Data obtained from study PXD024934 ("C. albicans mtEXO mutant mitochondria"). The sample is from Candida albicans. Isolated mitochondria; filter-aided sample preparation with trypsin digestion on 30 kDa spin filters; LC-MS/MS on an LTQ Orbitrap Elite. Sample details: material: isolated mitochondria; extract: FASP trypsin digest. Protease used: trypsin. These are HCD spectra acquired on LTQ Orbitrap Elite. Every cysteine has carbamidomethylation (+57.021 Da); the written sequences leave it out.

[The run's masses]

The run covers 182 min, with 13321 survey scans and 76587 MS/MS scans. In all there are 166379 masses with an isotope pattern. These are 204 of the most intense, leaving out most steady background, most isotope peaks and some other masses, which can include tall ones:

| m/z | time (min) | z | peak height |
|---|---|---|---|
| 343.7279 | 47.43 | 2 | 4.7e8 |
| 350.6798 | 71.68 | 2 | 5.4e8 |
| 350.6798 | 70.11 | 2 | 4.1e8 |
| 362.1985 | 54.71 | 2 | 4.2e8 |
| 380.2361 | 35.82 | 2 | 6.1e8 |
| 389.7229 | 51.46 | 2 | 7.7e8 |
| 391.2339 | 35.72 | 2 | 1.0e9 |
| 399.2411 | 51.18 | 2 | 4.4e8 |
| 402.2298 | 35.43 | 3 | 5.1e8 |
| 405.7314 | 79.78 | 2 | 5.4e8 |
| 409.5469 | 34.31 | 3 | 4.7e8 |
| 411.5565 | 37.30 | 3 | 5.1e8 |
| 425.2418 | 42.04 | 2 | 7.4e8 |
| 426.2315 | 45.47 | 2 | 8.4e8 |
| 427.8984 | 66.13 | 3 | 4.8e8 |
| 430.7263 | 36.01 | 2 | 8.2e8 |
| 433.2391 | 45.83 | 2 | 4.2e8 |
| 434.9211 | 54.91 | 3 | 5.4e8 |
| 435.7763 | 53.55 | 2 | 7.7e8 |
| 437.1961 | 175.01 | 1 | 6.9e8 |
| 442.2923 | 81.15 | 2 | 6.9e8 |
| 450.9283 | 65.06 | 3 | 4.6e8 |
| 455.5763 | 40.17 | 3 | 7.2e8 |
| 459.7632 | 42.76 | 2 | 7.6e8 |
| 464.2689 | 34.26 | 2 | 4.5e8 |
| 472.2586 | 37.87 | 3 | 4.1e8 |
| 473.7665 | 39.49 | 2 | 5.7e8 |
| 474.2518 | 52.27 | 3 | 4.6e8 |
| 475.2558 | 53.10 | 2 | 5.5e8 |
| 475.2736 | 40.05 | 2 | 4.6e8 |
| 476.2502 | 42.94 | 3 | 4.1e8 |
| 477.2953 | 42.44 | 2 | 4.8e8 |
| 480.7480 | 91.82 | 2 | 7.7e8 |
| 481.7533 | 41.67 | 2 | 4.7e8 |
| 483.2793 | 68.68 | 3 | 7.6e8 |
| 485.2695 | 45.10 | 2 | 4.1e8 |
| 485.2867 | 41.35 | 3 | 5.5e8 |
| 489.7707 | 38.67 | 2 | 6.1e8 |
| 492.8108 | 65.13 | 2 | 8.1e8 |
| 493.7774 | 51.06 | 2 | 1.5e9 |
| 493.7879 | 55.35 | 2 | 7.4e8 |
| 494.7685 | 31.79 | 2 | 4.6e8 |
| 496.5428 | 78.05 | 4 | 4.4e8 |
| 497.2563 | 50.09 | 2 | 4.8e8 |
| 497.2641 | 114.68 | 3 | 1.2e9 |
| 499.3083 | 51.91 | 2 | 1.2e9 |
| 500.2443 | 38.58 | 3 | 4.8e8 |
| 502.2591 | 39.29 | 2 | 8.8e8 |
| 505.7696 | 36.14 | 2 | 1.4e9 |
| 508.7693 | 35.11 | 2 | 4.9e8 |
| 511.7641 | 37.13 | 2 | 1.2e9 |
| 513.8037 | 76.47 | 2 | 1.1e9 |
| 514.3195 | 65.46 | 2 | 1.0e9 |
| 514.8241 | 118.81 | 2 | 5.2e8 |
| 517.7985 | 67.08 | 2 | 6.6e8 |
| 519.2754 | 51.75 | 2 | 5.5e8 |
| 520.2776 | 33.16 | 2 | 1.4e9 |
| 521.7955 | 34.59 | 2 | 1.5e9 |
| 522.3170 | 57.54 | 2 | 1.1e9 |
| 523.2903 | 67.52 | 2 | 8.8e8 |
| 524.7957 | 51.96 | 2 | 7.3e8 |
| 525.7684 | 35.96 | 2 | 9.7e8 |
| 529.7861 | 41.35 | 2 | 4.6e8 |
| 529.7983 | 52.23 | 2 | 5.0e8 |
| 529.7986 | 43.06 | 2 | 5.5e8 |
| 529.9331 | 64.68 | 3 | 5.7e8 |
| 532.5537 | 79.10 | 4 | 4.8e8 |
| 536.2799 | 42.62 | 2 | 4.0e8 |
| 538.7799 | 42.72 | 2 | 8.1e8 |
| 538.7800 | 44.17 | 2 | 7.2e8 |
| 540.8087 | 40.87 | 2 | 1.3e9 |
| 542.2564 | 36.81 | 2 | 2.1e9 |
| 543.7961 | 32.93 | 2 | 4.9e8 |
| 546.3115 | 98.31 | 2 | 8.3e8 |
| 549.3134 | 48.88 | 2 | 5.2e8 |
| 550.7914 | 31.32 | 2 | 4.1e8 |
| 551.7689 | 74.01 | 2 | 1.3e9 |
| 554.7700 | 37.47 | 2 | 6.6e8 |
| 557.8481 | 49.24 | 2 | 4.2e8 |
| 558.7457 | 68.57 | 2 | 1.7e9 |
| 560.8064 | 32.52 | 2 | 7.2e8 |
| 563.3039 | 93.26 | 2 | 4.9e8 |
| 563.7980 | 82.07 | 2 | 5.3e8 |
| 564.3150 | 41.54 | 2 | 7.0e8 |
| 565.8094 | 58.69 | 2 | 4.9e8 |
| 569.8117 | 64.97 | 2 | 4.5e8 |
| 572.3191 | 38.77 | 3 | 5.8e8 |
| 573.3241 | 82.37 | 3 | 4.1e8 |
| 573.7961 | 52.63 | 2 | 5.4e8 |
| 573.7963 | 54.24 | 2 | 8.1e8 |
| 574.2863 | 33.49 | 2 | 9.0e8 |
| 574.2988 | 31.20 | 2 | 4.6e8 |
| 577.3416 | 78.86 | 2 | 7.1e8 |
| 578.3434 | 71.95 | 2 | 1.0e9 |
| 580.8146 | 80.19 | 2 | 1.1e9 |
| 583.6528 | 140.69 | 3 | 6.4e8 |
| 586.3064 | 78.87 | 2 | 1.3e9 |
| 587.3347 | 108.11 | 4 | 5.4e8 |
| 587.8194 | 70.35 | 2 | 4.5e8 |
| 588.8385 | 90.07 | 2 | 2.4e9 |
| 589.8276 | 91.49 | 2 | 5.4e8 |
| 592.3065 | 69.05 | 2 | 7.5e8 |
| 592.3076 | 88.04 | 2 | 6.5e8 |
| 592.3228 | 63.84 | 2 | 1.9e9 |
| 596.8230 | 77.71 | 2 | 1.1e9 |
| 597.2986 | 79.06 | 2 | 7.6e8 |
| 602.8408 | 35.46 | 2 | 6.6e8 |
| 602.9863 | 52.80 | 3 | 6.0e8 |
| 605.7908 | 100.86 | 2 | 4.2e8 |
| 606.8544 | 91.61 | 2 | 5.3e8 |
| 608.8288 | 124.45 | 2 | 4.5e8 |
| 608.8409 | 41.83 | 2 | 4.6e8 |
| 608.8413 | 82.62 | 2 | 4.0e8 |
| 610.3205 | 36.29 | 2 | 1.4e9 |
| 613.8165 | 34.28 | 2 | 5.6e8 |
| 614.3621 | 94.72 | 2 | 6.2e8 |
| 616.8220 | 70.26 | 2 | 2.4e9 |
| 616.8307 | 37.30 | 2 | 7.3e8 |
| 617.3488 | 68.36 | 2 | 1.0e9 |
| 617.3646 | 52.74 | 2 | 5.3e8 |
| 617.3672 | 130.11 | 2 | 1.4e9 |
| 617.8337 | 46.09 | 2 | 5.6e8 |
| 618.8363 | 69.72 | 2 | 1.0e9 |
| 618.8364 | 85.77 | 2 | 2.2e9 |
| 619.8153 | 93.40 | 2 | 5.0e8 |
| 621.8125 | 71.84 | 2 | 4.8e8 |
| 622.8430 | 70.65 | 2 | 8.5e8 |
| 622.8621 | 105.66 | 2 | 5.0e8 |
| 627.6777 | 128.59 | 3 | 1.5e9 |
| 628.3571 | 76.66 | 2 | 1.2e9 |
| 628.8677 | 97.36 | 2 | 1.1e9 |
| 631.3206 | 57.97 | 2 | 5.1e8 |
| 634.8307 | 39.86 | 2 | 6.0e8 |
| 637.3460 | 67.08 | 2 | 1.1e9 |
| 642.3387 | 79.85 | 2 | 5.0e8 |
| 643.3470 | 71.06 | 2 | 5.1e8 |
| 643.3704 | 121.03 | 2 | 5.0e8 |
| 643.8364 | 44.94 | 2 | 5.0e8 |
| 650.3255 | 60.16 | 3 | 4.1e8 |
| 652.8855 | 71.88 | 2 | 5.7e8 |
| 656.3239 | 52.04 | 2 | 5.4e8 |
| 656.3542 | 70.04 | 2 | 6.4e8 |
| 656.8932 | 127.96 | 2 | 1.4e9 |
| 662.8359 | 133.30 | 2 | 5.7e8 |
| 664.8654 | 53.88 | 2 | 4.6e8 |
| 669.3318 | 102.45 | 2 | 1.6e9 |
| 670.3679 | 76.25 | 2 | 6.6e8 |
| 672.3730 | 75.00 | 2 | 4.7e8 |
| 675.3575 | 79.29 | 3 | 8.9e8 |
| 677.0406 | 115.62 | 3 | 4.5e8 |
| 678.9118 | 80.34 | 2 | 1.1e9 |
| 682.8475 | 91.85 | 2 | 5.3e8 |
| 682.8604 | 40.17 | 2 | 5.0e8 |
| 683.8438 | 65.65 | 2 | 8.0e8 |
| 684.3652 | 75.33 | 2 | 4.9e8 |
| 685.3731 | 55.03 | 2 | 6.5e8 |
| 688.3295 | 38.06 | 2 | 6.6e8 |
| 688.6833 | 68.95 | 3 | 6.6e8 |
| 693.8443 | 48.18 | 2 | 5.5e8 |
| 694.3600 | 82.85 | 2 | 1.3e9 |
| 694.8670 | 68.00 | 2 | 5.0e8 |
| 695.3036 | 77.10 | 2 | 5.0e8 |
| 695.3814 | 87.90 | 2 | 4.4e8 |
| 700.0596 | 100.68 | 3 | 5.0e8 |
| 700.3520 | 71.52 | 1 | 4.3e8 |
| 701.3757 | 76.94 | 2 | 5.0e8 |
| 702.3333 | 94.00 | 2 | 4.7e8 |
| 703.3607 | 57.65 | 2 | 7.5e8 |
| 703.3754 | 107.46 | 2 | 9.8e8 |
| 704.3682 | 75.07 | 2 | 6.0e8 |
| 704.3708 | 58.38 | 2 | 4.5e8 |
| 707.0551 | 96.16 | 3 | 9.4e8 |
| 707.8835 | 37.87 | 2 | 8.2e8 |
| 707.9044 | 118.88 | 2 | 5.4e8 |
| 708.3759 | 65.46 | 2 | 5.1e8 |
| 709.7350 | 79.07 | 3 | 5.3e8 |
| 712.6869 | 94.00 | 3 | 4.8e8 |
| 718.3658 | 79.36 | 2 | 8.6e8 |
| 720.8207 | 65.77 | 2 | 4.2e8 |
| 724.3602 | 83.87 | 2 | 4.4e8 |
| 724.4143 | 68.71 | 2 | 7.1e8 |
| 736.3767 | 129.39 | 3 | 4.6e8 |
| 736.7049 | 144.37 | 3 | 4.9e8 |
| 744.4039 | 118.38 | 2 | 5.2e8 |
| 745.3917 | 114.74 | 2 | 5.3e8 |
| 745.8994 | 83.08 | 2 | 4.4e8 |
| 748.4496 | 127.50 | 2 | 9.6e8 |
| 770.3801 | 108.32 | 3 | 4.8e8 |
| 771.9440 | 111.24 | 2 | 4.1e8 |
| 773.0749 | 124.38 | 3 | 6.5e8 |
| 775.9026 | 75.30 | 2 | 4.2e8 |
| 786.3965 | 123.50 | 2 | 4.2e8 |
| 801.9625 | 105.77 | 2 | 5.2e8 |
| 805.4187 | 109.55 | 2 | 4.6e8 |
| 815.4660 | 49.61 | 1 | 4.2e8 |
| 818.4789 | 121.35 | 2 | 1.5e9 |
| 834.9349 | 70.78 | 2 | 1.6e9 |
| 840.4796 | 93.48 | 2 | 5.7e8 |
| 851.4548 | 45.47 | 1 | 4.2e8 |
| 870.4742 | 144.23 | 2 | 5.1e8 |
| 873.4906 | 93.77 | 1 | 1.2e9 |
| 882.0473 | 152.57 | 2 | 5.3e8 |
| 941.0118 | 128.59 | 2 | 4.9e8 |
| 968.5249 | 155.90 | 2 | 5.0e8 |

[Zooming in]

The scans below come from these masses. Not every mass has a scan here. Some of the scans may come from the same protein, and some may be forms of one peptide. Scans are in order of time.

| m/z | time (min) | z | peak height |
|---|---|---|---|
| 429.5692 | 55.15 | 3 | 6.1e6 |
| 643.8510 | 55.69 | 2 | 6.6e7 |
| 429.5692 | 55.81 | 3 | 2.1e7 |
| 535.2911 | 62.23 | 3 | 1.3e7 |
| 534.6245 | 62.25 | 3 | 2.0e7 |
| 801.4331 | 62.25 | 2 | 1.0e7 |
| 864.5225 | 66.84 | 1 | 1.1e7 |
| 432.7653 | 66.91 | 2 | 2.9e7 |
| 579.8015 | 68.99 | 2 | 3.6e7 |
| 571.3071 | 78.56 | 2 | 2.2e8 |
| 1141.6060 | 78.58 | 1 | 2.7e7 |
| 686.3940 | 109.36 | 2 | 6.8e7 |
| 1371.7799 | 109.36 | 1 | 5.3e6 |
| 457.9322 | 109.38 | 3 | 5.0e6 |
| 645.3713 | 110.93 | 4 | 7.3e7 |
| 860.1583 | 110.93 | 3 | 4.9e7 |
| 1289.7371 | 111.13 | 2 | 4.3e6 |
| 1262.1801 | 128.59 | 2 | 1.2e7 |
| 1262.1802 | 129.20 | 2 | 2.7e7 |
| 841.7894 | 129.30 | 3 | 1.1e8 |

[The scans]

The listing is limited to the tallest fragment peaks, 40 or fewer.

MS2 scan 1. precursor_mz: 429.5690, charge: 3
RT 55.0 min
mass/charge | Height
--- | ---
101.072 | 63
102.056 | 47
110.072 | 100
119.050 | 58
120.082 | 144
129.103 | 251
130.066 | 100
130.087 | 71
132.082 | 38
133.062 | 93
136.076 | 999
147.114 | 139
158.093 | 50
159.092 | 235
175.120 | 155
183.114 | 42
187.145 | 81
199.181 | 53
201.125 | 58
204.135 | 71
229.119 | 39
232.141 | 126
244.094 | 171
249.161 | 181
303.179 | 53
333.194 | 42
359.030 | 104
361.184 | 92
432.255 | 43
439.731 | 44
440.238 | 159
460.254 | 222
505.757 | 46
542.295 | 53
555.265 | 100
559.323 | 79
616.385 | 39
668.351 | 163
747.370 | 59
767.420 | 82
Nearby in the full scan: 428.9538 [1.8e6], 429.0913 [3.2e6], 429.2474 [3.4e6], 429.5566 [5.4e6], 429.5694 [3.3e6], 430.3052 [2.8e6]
Annotated peaks: 175.120 = y1 +R, 232.141 = y2 +G, 361.184 = y3 +E, 460.254 = y4 +V, 559.323 = y5 +V, 542.295 = b5, 158.093 = y1-NH3, 102.056 = Imm-E, 159.092 = Imm-W
Assignment: KLANDWVVEGR - high, 99%

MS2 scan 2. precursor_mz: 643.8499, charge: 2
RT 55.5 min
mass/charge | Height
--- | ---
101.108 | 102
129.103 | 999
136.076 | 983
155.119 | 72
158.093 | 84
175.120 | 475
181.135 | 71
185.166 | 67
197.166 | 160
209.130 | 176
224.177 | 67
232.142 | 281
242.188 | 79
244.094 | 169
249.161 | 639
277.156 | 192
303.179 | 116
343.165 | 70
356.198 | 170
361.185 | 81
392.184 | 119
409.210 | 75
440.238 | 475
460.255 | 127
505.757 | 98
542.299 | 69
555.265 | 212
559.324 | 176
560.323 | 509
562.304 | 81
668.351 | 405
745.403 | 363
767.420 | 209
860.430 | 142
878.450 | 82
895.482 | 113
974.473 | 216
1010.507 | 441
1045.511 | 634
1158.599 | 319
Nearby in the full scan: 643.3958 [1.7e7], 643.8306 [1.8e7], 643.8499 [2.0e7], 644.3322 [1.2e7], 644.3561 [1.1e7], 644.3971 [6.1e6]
Same neutral mass as scan 1, at another charge. The peaks in common include scan 1's b5, y1, y2, y3, y4 and y5.
Annotated peaks: 175.120 = y1 +R, 232.142 = y2 +G, 361.185 = y3 +E, 460.255 = y4 +V, 559.324 = y5 +V, 745.403 = y6 +W, 860.430 = y7 +D, 974.473 = y8 +N, 1045.511 = y9 +A, 1158.599 = y10 +L, 242.188 = b2 +KL, 542.299 = b5 +AND, 158.093 = y1-NH3, 224.177 = b2-H2O, 101.108 = a1
Assignment: KLANDWVVEGR - high, 99%

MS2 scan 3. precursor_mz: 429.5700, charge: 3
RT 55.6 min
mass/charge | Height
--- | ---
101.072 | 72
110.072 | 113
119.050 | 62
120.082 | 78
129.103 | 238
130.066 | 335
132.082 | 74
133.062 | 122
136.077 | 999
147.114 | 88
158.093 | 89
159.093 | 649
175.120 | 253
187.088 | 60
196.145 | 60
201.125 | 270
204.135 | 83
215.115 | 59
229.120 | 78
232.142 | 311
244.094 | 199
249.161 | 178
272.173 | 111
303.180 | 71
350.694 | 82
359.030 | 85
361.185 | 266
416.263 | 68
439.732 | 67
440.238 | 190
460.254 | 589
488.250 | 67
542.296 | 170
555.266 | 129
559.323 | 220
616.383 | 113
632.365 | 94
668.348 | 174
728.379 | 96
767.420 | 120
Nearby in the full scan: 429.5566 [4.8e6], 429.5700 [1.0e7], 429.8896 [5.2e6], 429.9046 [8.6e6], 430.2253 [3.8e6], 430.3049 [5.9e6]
Same neutral mass as scan 2, in a different charge state and at about the same time. The peaks in common include that scan's b5, y1, y2, y3, y4 and y5.
Annotated peaks: 175.120 = y1 +R, 232.142 = y2 +G, 361.185 = y3 +E, 460.254 = y4 +V, 559.323 = y5 +V, 542.296 = b5, 728.379 = b6 +W, 158.093 = y1-NH3, 215.115 = y2-NH3, 159.093 = Imm-W
Assignment: KLANDWVVEGR - high, 99%

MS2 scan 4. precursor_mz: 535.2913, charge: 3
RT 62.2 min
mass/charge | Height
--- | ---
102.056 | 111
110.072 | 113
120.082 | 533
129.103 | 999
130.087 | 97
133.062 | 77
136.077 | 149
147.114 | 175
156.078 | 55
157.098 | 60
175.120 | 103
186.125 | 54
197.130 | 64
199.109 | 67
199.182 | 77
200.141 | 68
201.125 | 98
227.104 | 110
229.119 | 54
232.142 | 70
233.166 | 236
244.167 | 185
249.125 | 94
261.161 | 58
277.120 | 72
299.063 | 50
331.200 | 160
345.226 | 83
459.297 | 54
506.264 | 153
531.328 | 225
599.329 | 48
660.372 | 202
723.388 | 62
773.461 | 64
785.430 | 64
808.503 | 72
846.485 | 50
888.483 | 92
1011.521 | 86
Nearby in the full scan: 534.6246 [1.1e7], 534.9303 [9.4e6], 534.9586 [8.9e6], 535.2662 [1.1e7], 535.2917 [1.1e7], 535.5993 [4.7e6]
Annotated peaks: 175.120 = y1 +R, 232.142 = y2 +G, 345.226 = y3 +I, 531.328 = y5 +SV, 660.372 = y6 +E, 773.461 = y7 +I, 888.483 = y8 +D, 723.388 = y13^2, 157.098 = b2 +GV, 199.109 = b4-NH3^2, 129.103 = a2, 102.056 = Imm-E
Assignment: GVKEDGKDIESVIGR picked at isotope +2 - high, 99%

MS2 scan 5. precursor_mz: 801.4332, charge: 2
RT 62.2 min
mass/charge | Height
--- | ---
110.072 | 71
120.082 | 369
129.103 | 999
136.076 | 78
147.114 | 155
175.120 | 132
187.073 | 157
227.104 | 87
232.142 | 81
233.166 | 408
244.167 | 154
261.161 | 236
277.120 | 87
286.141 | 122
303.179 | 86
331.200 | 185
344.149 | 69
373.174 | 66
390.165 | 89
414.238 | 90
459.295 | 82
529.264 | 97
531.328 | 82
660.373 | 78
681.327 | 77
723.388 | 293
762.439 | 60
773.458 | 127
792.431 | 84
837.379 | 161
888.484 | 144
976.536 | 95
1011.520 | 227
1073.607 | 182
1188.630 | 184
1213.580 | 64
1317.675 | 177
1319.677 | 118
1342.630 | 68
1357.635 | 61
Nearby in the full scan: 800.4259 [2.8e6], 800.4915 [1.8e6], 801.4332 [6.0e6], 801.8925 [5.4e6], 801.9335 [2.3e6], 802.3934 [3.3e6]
Annotated peaks: 175.120 = y1 +R, 232.142 = y2 +G, 531.328 = y5 +SVI, 660.373 = y6 +E, 773.458 = y7 +I, 888.484 = y8 +D, 1073.607 = y10 +GK, 1188.630 = y11 +D, 1317.675 = y12 +E, 723.388 = y13^2 +K, 414.238 = b4, 529.264 = b5 +D, 129.103 = a2, 792.431 = prec-H2O^2, 373.174 = int(KED)
Assignment: GVKEDGKDIESVIGR - high, 99%
Likely co-fragmented peptide: LFESDPEYYKPSK/2 at m/z 801.89, with 147.114 = y1, 261.161 = b2, 331.200 = y3, 459.295 = y4, 1011.520 = y8, 1213.580 = y10, 1342.630 = y11

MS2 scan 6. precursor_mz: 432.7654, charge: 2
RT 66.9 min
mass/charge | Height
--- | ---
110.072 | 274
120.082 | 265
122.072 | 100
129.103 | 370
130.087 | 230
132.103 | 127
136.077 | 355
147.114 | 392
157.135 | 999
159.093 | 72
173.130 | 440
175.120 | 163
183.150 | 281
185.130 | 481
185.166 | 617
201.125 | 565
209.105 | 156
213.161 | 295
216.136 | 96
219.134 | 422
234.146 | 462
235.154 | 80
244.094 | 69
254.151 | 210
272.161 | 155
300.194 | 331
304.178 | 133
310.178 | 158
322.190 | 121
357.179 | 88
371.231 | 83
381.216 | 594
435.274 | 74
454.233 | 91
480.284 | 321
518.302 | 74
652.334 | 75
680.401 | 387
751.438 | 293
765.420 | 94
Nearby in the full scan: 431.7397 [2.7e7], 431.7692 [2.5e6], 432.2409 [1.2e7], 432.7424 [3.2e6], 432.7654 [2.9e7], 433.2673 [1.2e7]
Annotated peaks: 147.114 = y1 +K, 234.146 = y2 +S, 381.216 = y3 +F, 480.284 = y4 +V, 680.401 = y6 +SI, 751.438 = y7 +A, 185.130 = b2 +LA, 272.161 = b3 +S, 129.103 = y1-H2O, 130.087 = y1-NH3, 216.136 = y2-H2O, 254.151 = b3-H2O, 157.135 = a2, 173.130 = int(SI-CO), 185.166 = int(IV-CO), 201.125 = int(SI), 213.161 = int(IV), 300.194 = int(SIV), 371.231 = int(ASIV), 120.082 = Imm-F
Assignment: LASIVFSK - high, 99%

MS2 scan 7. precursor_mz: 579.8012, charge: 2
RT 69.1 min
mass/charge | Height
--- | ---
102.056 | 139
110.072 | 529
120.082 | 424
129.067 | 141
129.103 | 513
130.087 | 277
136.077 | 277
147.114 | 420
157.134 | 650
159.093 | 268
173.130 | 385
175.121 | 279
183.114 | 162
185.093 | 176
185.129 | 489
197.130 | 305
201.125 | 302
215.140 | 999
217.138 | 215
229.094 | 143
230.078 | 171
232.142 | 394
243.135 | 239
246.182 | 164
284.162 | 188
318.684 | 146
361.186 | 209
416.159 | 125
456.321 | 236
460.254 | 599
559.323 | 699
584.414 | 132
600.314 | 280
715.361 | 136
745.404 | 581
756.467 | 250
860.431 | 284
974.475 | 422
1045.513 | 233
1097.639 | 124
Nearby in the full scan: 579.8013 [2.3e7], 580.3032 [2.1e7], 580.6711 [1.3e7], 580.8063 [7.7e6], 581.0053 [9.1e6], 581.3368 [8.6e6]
Compared with scan 1, the neutral mass is about 128.10 Da lighter. The peaks in common include that scan's y1, y2, y3, y4 and y5.
Annotated peaks: 175.121 = y1 +R, 232.142 = y2 +G, 361.186 = y3 +E, 460.254 = y4 +V, 559.323 = y5 +V, 745.404 = y6 +W, 860.431 = y7 +D, 974.475 = y8 +N, 1045.513 = y9 +A, 185.129 = b2 +LA, 157.134 = a2, 230.078 = int(ND), 416.159 = int(NDW), 102.056 = Imm-E, 159.093 = Imm-W
Assignment: LANDWVVEGR - high, 99%

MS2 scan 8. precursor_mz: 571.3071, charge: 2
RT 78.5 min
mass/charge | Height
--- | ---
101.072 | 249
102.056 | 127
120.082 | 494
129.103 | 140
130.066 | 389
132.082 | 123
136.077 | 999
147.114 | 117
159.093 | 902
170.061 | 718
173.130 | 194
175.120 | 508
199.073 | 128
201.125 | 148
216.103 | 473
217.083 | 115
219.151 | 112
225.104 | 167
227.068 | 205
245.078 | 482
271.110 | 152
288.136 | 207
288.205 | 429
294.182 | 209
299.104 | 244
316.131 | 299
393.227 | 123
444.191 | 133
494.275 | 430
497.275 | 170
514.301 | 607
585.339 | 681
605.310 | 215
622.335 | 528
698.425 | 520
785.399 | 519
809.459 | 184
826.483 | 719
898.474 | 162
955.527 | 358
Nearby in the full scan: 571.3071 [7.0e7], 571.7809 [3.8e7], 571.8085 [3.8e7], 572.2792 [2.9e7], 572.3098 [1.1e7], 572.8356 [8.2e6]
Annotated peaks: 175.120 = y1 +R, 288.205 = y2 +L, 514.301 = y4 +PE, 585.339 = y5 +A, 698.425 = y6 +L, 826.483 = y7 +Q, 955.527 = y8 +E, 316.131 = b2 +WE, 444.191 = b3 +Q, 497.275 = y4-NH3, 809.459 = y7-NH3, 288.136 = a2, 101.072 = Imm-Q, 102.056 = Imm-E, 159.093 = Imm-W
Assignment: WEQLAPELR - high, 99%

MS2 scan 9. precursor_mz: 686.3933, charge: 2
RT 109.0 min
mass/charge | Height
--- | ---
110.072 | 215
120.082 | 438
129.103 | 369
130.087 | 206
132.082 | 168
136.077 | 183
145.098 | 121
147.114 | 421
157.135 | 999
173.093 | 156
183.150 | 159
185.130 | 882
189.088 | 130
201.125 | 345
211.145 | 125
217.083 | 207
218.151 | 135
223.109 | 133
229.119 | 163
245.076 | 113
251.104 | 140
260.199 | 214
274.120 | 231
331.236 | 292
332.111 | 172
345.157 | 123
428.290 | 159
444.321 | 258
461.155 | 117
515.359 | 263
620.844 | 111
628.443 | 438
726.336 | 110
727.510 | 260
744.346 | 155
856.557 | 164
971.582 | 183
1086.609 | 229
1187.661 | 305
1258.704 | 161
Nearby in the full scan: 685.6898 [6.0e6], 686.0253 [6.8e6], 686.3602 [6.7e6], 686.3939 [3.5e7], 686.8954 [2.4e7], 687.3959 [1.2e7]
Annotated peaks: 147.114 = y1 +K, 260.199 = y2 +I, 331.236 = y3 +A, 444.321 = y4 +L, 515.359 = y5 +A, 628.443 = y6 +L, 727.510 = y7 +V, 856.557 = y8 +E, 971.582 = y9 +D, 1086.609 = y10 +D, 1187.661 = y11 +T, 1258.704 = y12 +A, 185.130 = b2 +IA, 744.346 = b7, 129.103 = y1-H2O, 130.087 = y1-NH3, 620.844 = y12-H2O^2, 726.336 = b7-H2O, 157.135 = a2, 145.098 = int(AT-CO), 173.093 = int(AT), 189.088 = int(TD-CO), 201.125 = int(EV-CO), 217.083 = int(TD), 229.119 = int(EV), 245.076 = int(DE), 332.111 = int(TDD), 461.155 = int(TDDE)
Assignment: IATDDEVLALAIK - high, 99%

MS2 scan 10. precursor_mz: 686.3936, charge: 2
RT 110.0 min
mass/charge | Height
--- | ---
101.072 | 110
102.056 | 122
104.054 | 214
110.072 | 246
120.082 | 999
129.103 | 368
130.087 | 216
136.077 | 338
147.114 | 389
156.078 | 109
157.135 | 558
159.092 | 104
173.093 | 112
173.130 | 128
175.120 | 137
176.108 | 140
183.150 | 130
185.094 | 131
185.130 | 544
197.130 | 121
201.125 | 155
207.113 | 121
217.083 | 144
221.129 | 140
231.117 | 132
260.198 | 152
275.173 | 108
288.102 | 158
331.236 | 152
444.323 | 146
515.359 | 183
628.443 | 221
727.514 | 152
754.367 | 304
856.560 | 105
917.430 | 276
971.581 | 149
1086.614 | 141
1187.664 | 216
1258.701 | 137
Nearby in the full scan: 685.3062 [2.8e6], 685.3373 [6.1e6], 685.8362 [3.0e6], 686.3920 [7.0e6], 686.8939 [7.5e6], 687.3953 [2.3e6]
Same precursor as scan 9. Recurring here: scan 9's y5, y6, y7, y8, y9, y10, y11 and y12.
Annotated peaks: 147.114 = y1 +K, 260.198 = y2 +I, 331.236 = y3 +A, 444.323 = y4 +L, 515.359 = y5 +A, 628.443 = y6 +L, 727.514 = y7 +V, 856.560 = y8 +E, 971.581 = y9 +D, 1086.614 = y10 +D, 1187.664 = y11 +T, 1258.701 = y12 +A, 185.130 = b2 +IA, 129.103 = y1-H2O, 130.087 = y1-NH3, 157.135 = a2, 173.093 = int(AT), 217.083 = int(TD), 102.056 = Imm-E
Assignment: IATDDEVLALAIK - high, 99%

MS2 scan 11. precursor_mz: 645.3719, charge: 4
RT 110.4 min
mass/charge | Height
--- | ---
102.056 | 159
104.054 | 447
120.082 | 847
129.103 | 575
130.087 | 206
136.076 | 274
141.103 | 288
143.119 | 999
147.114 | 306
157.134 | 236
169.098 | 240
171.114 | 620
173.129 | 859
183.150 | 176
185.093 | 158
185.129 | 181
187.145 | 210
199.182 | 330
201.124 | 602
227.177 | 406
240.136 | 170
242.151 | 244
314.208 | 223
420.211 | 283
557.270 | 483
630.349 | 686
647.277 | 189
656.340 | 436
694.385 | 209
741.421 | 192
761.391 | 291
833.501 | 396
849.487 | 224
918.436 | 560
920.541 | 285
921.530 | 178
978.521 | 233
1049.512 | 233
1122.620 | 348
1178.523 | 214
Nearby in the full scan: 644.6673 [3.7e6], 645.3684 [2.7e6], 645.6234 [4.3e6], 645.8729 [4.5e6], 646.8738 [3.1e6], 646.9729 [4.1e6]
Annotated peaks: 147.114 = y1 +K, 978.521 = y8, 694.385 = y19^3, 201.124 = b2 +SL, 314.208 = b3 +L, 129.103 = y1-H2O, 130.087 = y1-NH3, 173.129 = a2, 240.136 = int(APA), 102.056 = Imm-E, 136.076 = Imm-Y
Assignment: SLLLAPAAGDKPQPIKPYIDELTK - fairly high, 90%

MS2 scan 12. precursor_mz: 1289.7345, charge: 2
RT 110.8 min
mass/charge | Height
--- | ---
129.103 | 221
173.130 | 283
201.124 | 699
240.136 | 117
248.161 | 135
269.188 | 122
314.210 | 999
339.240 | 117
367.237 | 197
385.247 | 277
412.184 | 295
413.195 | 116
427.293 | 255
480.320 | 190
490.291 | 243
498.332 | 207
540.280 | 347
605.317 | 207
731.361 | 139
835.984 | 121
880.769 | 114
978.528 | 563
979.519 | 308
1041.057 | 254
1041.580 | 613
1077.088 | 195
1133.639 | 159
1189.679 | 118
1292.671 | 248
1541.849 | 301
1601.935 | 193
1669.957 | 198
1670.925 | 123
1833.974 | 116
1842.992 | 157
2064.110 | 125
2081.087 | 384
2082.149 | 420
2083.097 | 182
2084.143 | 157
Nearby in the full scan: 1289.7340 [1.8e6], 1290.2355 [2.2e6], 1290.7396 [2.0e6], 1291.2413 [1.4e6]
Same neutral mass as scan 11, at another charge and at about the same time. Recurring here: scan 11's b2, b3 and y8.
Annotated peaks: 248.161 = y2 +TK, 490.291 = y4 +EL, 605.317 = y5 +D, 978.528 = y8 +PYI, 1541.849 = y13, 1669.957 = y14 +K, 1041.057 = y19^2, 1189.679 = y22^2 +LLA, 201.124 = b2 +SL, 314.210 = b3 +L, 427.293 = b4 +L, 498.332 = b5 +A, 129.103 = y1-H2O, 2064.110 = y19-NH3, 480.320 = b5-H2O, 173.130 = a2, 240.136 = int(APA), 339.240 = int(PIK), 412.184 = int(PAAGD), 540.280 = int(PAAGDK), 731.361 = int(PYIDEL)
Assignment: SLLLAPAAGDKPQPIKPYIDELTK - fairly high, 90%

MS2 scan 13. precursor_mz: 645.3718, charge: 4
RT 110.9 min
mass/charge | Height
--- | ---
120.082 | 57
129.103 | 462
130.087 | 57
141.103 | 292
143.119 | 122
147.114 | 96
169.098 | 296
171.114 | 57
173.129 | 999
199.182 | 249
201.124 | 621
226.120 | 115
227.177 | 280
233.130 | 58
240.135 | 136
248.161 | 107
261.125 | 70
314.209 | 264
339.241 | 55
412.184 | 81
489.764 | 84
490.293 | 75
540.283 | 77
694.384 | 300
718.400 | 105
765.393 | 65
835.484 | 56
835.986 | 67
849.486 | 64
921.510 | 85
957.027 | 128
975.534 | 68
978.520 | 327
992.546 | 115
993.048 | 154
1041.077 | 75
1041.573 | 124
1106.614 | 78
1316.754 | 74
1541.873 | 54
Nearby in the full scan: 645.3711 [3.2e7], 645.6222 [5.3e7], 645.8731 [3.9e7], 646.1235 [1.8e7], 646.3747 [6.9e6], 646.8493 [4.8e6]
The same precursor as scan 11. Shared peaks include scan 11's b2, b3, y1, y8 and y19^3.
Annotated peaks: 147.114 = y1 +K, 248.161 = y2 +T, 490.293 = y4 +EL, 718.400 = y6 +ID, 978.520 = y8 +PY, 489.764 = y8^2, 1106.614 = y9 +K, 1316.754 = y11 +PI, 1541.873 = y13 +PQ, 835.484 = y14^2 +K, 921.510 = y16^2 +GD, 957.027 = y17^2 +A, 992.546 = y18^2 +A, 1041.077 = y19^2 +P, 694.384 = y19^3, 201.124 = b2 +SL, 314.209 = b3 +L, 129.103 = y1-H2O, 130.087 = y1-NH3, 173.129 = a2, 141.103 = int(AP-CO), 169.098 = int(AP), 199.182 = int(LL-CO), 226.120 = int(PQ), 227.177 = int(LL), 233.130 = int(PY-CO), 240.135 = int(APA), 261.125 = int(PY), 339.241 = int(PIK), 412.184 = int(PAAGD), 540.283 = int(PAAGDK), 835.986 = y14^2+i, 993.048 = y18^2+i, 1041.573 = y19^2+i
Assignment: SLLLAPAAGDKPQPIKPYIDELTK - high, 99%

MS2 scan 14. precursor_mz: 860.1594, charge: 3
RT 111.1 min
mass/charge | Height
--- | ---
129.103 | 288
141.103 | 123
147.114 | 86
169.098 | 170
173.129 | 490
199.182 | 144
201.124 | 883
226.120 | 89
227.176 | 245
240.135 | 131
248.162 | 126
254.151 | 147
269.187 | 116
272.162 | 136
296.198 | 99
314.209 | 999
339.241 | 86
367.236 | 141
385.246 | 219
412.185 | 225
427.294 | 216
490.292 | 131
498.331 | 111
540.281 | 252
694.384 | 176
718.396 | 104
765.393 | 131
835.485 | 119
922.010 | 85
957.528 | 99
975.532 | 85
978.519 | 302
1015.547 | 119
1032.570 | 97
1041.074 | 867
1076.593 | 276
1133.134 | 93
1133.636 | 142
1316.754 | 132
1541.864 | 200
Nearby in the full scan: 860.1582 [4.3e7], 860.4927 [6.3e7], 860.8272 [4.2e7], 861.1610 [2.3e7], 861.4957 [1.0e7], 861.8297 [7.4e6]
Same neutral mass as scan 13, in a different charge state and at about the same time. Recurring here: that scan's y2, y4, y6, y8, y11, y13, y14^2 and y19^2.
Annotated peaks: 147.114 = y1 +K, 248.162 = y2 +T, 490.292 = y4 +EL, 718.396 = y6 +ID, 978.519 = y8 +PY, 1316.754 = y11 +PIK, 1541.864 = y13 +PQ, 835.485 = y14^2 +K, 1041.074 = y19^2, 1076.593 = y20^2 +A, 1133.134 = y21^2 +L, 201.124 = b2 +SL, 314.209 = b3 +L, 427.294 = b4 +L, 498.331 = b5 +A, 129.103 = y1-H2O, 296.198 = b3-H2O, 173.129 = a2, 141.103 = int(AP-CO), 169.098 = int(AP), 199.182 = int(LL-CO), 226.120 = int(PQ), 227.176 = int(LL), 240.135 = int(APA), 339.241 = int(PIK), 412.185 = int(PAAGD), 540.281 = int(PAAGDK), 1133.636 = y21^2+i
Assignment: SLLLAPAAGDKPQPIKPYIDELTK - high, 99%

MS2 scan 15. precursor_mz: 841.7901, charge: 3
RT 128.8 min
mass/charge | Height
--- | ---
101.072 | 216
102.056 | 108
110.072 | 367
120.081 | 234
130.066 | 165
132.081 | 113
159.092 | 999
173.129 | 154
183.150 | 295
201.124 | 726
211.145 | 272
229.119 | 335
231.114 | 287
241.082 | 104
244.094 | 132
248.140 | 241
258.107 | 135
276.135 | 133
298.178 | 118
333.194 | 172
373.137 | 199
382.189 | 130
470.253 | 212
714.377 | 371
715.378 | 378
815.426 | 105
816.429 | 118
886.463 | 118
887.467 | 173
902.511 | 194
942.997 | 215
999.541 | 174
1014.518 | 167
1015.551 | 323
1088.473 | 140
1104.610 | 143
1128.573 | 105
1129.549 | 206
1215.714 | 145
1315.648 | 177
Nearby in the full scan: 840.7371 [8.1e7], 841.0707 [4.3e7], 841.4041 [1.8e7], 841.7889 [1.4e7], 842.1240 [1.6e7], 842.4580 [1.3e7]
Annotated peaks: 902.511 = y8, 1215.714 = y11 +SIL, 942.997 = y17^2, 999.541 = y18^2 +I, 1104.610 = y20^2 +PL, 229.119 = b2 +DL, 201.124 = a2, 298.178 = int(LSP), 101.072 = Imm-Q, 102.056 = Imm-E, 110.072 = Imm-H
Assignment: DLSPLITNESTHSILTNAQLLSR - fairly high, 90%

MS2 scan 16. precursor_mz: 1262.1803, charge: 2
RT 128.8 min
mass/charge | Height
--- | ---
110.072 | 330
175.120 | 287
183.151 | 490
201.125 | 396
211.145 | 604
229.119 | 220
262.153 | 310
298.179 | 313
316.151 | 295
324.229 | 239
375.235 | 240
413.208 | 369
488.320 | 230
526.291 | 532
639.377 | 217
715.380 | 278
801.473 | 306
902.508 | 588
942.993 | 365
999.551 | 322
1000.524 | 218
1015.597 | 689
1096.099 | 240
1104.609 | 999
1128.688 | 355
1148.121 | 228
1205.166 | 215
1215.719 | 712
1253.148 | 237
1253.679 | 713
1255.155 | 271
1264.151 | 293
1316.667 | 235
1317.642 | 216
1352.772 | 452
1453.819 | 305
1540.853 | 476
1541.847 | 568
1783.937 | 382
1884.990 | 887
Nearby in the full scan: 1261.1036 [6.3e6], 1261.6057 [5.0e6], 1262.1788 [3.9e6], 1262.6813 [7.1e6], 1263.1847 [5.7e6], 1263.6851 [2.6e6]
Same neutral mass as scan 15, in a different charge state and at about the same time. Recurring here: scan 15's b2, y8, y11, y17^2, y18^2 and y20^2.
Annotated peaks: 175.120 = y1 +R, 262.153 = y2 +S, 375.235 = y3 +L, 488.320 = y4 +L, 801.473 = y7 +NAQ, 902.508 = y8 +T, 1015.597 = y9 +L, 1128.688 = y10 +I, 1215.719 = y11 +S, 1352.772 = y12 +H, 1453.819 = y13 +T, 1540.853 = y14 +S, 1783.937 = y16 +NE, 1884.990 = y17 +T, 942.993 = y17^2, 999.551 = y18^2 +I, 1104.609 = y20^2 +PL, 1148.121 = y21^2 +S, 229.119 = b2 +DL, 316.151 = b3 +S, 413.208 = b4 +P, 526.291 = b5 +L, 639.377 = b6 +I, 1096.099 = y20-NH3^2, 201.125 = a2, 1253.679 = prec-NH3^2, 183.151 = int(PL-CO), 211.145 = int(PL), 298.179 = int(LSP), 324.229 = int(PLI), 110.072 = Imm-H, 1541.847 = y14+i
Assignment: DLSPLITNESTHSILTNAQLLSR - high, 99%

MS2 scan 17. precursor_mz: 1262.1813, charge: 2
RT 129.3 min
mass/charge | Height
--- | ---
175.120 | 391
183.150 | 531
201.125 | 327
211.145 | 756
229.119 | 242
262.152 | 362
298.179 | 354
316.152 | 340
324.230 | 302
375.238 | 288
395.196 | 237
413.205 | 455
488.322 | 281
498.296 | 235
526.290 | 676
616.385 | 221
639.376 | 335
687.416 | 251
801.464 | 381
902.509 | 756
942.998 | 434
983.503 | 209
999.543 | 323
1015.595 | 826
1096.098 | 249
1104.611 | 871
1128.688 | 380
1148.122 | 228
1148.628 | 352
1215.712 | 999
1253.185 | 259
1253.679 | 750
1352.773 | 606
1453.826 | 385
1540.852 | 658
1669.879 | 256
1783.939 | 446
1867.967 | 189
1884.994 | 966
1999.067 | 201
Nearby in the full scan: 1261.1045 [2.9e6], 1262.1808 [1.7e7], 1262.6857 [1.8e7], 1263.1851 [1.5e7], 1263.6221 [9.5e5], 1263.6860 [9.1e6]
Same neutral mass as scan 15, in a different charge state. The peaks in common include scan 15's b2, y8, y11, y17^2, y18^2 and y20^2.
Annotated peaks: 175.120 = y1 +R, 262.152 = y2 +S, 375.238 = y3 +L, 488.322 = y4 +L, 616.385 = y5 +Q, 687.416 = y6 +A, 801.464 = y7 +N, 902.509 = y8 +T, 1015.595 = y9 +L, 1128.688 = y10 +I, 1215.712 = y11 +S, 1352.773 = y12 +H, 1453.826 = y13 +T, 1540.852 = y14 +S, 1783.939 = y16 +NE, 1884.994 = y17 +T, 942.998 = y17^2, 999.543 = y18^2 +I, 1104.611 = y20^2 +PL, 1148.122 = y21^2 +S, 229.119 = b2 +DL, 316.152 = b3 +S, 413.205 = b4 +P, 526.290 = b5 +L, 639.376 = b6 +I, 983.503 = b9 +TNE, 1867.967 = y17-NH3, 1096.098 = y20-NH3^2, 395.196 = b4-H2O, 201.125 = a2, 498.296 = a5, 1253.185 = prec-H2O^2, 1253.679 = prec-NH3^2, 183.150 = int(PL-CO), 211.145 = int(PL), 298.179 = int(LSP), 324.230 = int(PLI), 1148.628 = y21^2+i
Assignment: DLSPLITNESTHSILTNAQLLSR - high, 99%

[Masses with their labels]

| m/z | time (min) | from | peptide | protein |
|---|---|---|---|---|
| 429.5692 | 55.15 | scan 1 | KLANDWVVEGR | MIC60 |
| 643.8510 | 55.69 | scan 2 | KLANDWVVEGR | MIC60 |
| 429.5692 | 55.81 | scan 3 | KLANDWVVEGR | MIC60 |
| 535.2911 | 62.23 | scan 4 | GVKEDGKDIESVIGR picked at isotope +2 | MIC60 |
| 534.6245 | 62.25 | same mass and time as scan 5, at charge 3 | GVKEDGKDIESVIGR | MIC60 |
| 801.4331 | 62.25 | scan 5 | GVKEDGKDIESVIGR | MIC60 |
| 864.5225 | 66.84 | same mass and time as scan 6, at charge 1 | LASIVFSK | MIC60 |
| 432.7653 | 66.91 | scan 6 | LASIVFSK | MIC60 |
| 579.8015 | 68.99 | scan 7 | LANDWVVEGR | MIC60 |
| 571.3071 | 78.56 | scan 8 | WEQLAPELR | MIC60 |
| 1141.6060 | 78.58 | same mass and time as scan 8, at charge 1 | WEQLAPELR | MIC60 |
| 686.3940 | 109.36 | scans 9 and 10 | IATDDEVLALAIK | MIC60 |
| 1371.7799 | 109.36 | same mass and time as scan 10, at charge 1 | IATDDEVLALAIK | MIC60 |
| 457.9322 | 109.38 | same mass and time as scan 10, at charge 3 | IATDDEVLALAIK | MIC60 |
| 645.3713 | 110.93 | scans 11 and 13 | SLLLAPAAGDKPQPIKPYIDELTK | MIC60 |
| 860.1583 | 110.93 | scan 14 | SLLLAPAAGDKPQPIKPYIDELTK | MIC60 |
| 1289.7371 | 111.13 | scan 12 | SLLLAPAAGDKPQPIKPYIDELTK | MIC60 |
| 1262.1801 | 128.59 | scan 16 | DLSPLITNESTHSILTNAQLLSR | MIC60 |
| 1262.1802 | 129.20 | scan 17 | DLSPLITNESTHSILTNAQLLSR | MIC60 |
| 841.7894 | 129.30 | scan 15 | DLSPLITNESTHSILTNAQLLSR | MIC60 |

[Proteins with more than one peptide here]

- Scans 1, 2, 3, 4, 5, 6, 7, 8, 9, 10, 11, 12, 13, 14, 15, 16 and 17: 8 peptides of MICOS complex subunit MIC60 (MIC60, Q5A044). These scans cover residues 401-469, 484-491, 498-512 and 538-548 of its 567 residues.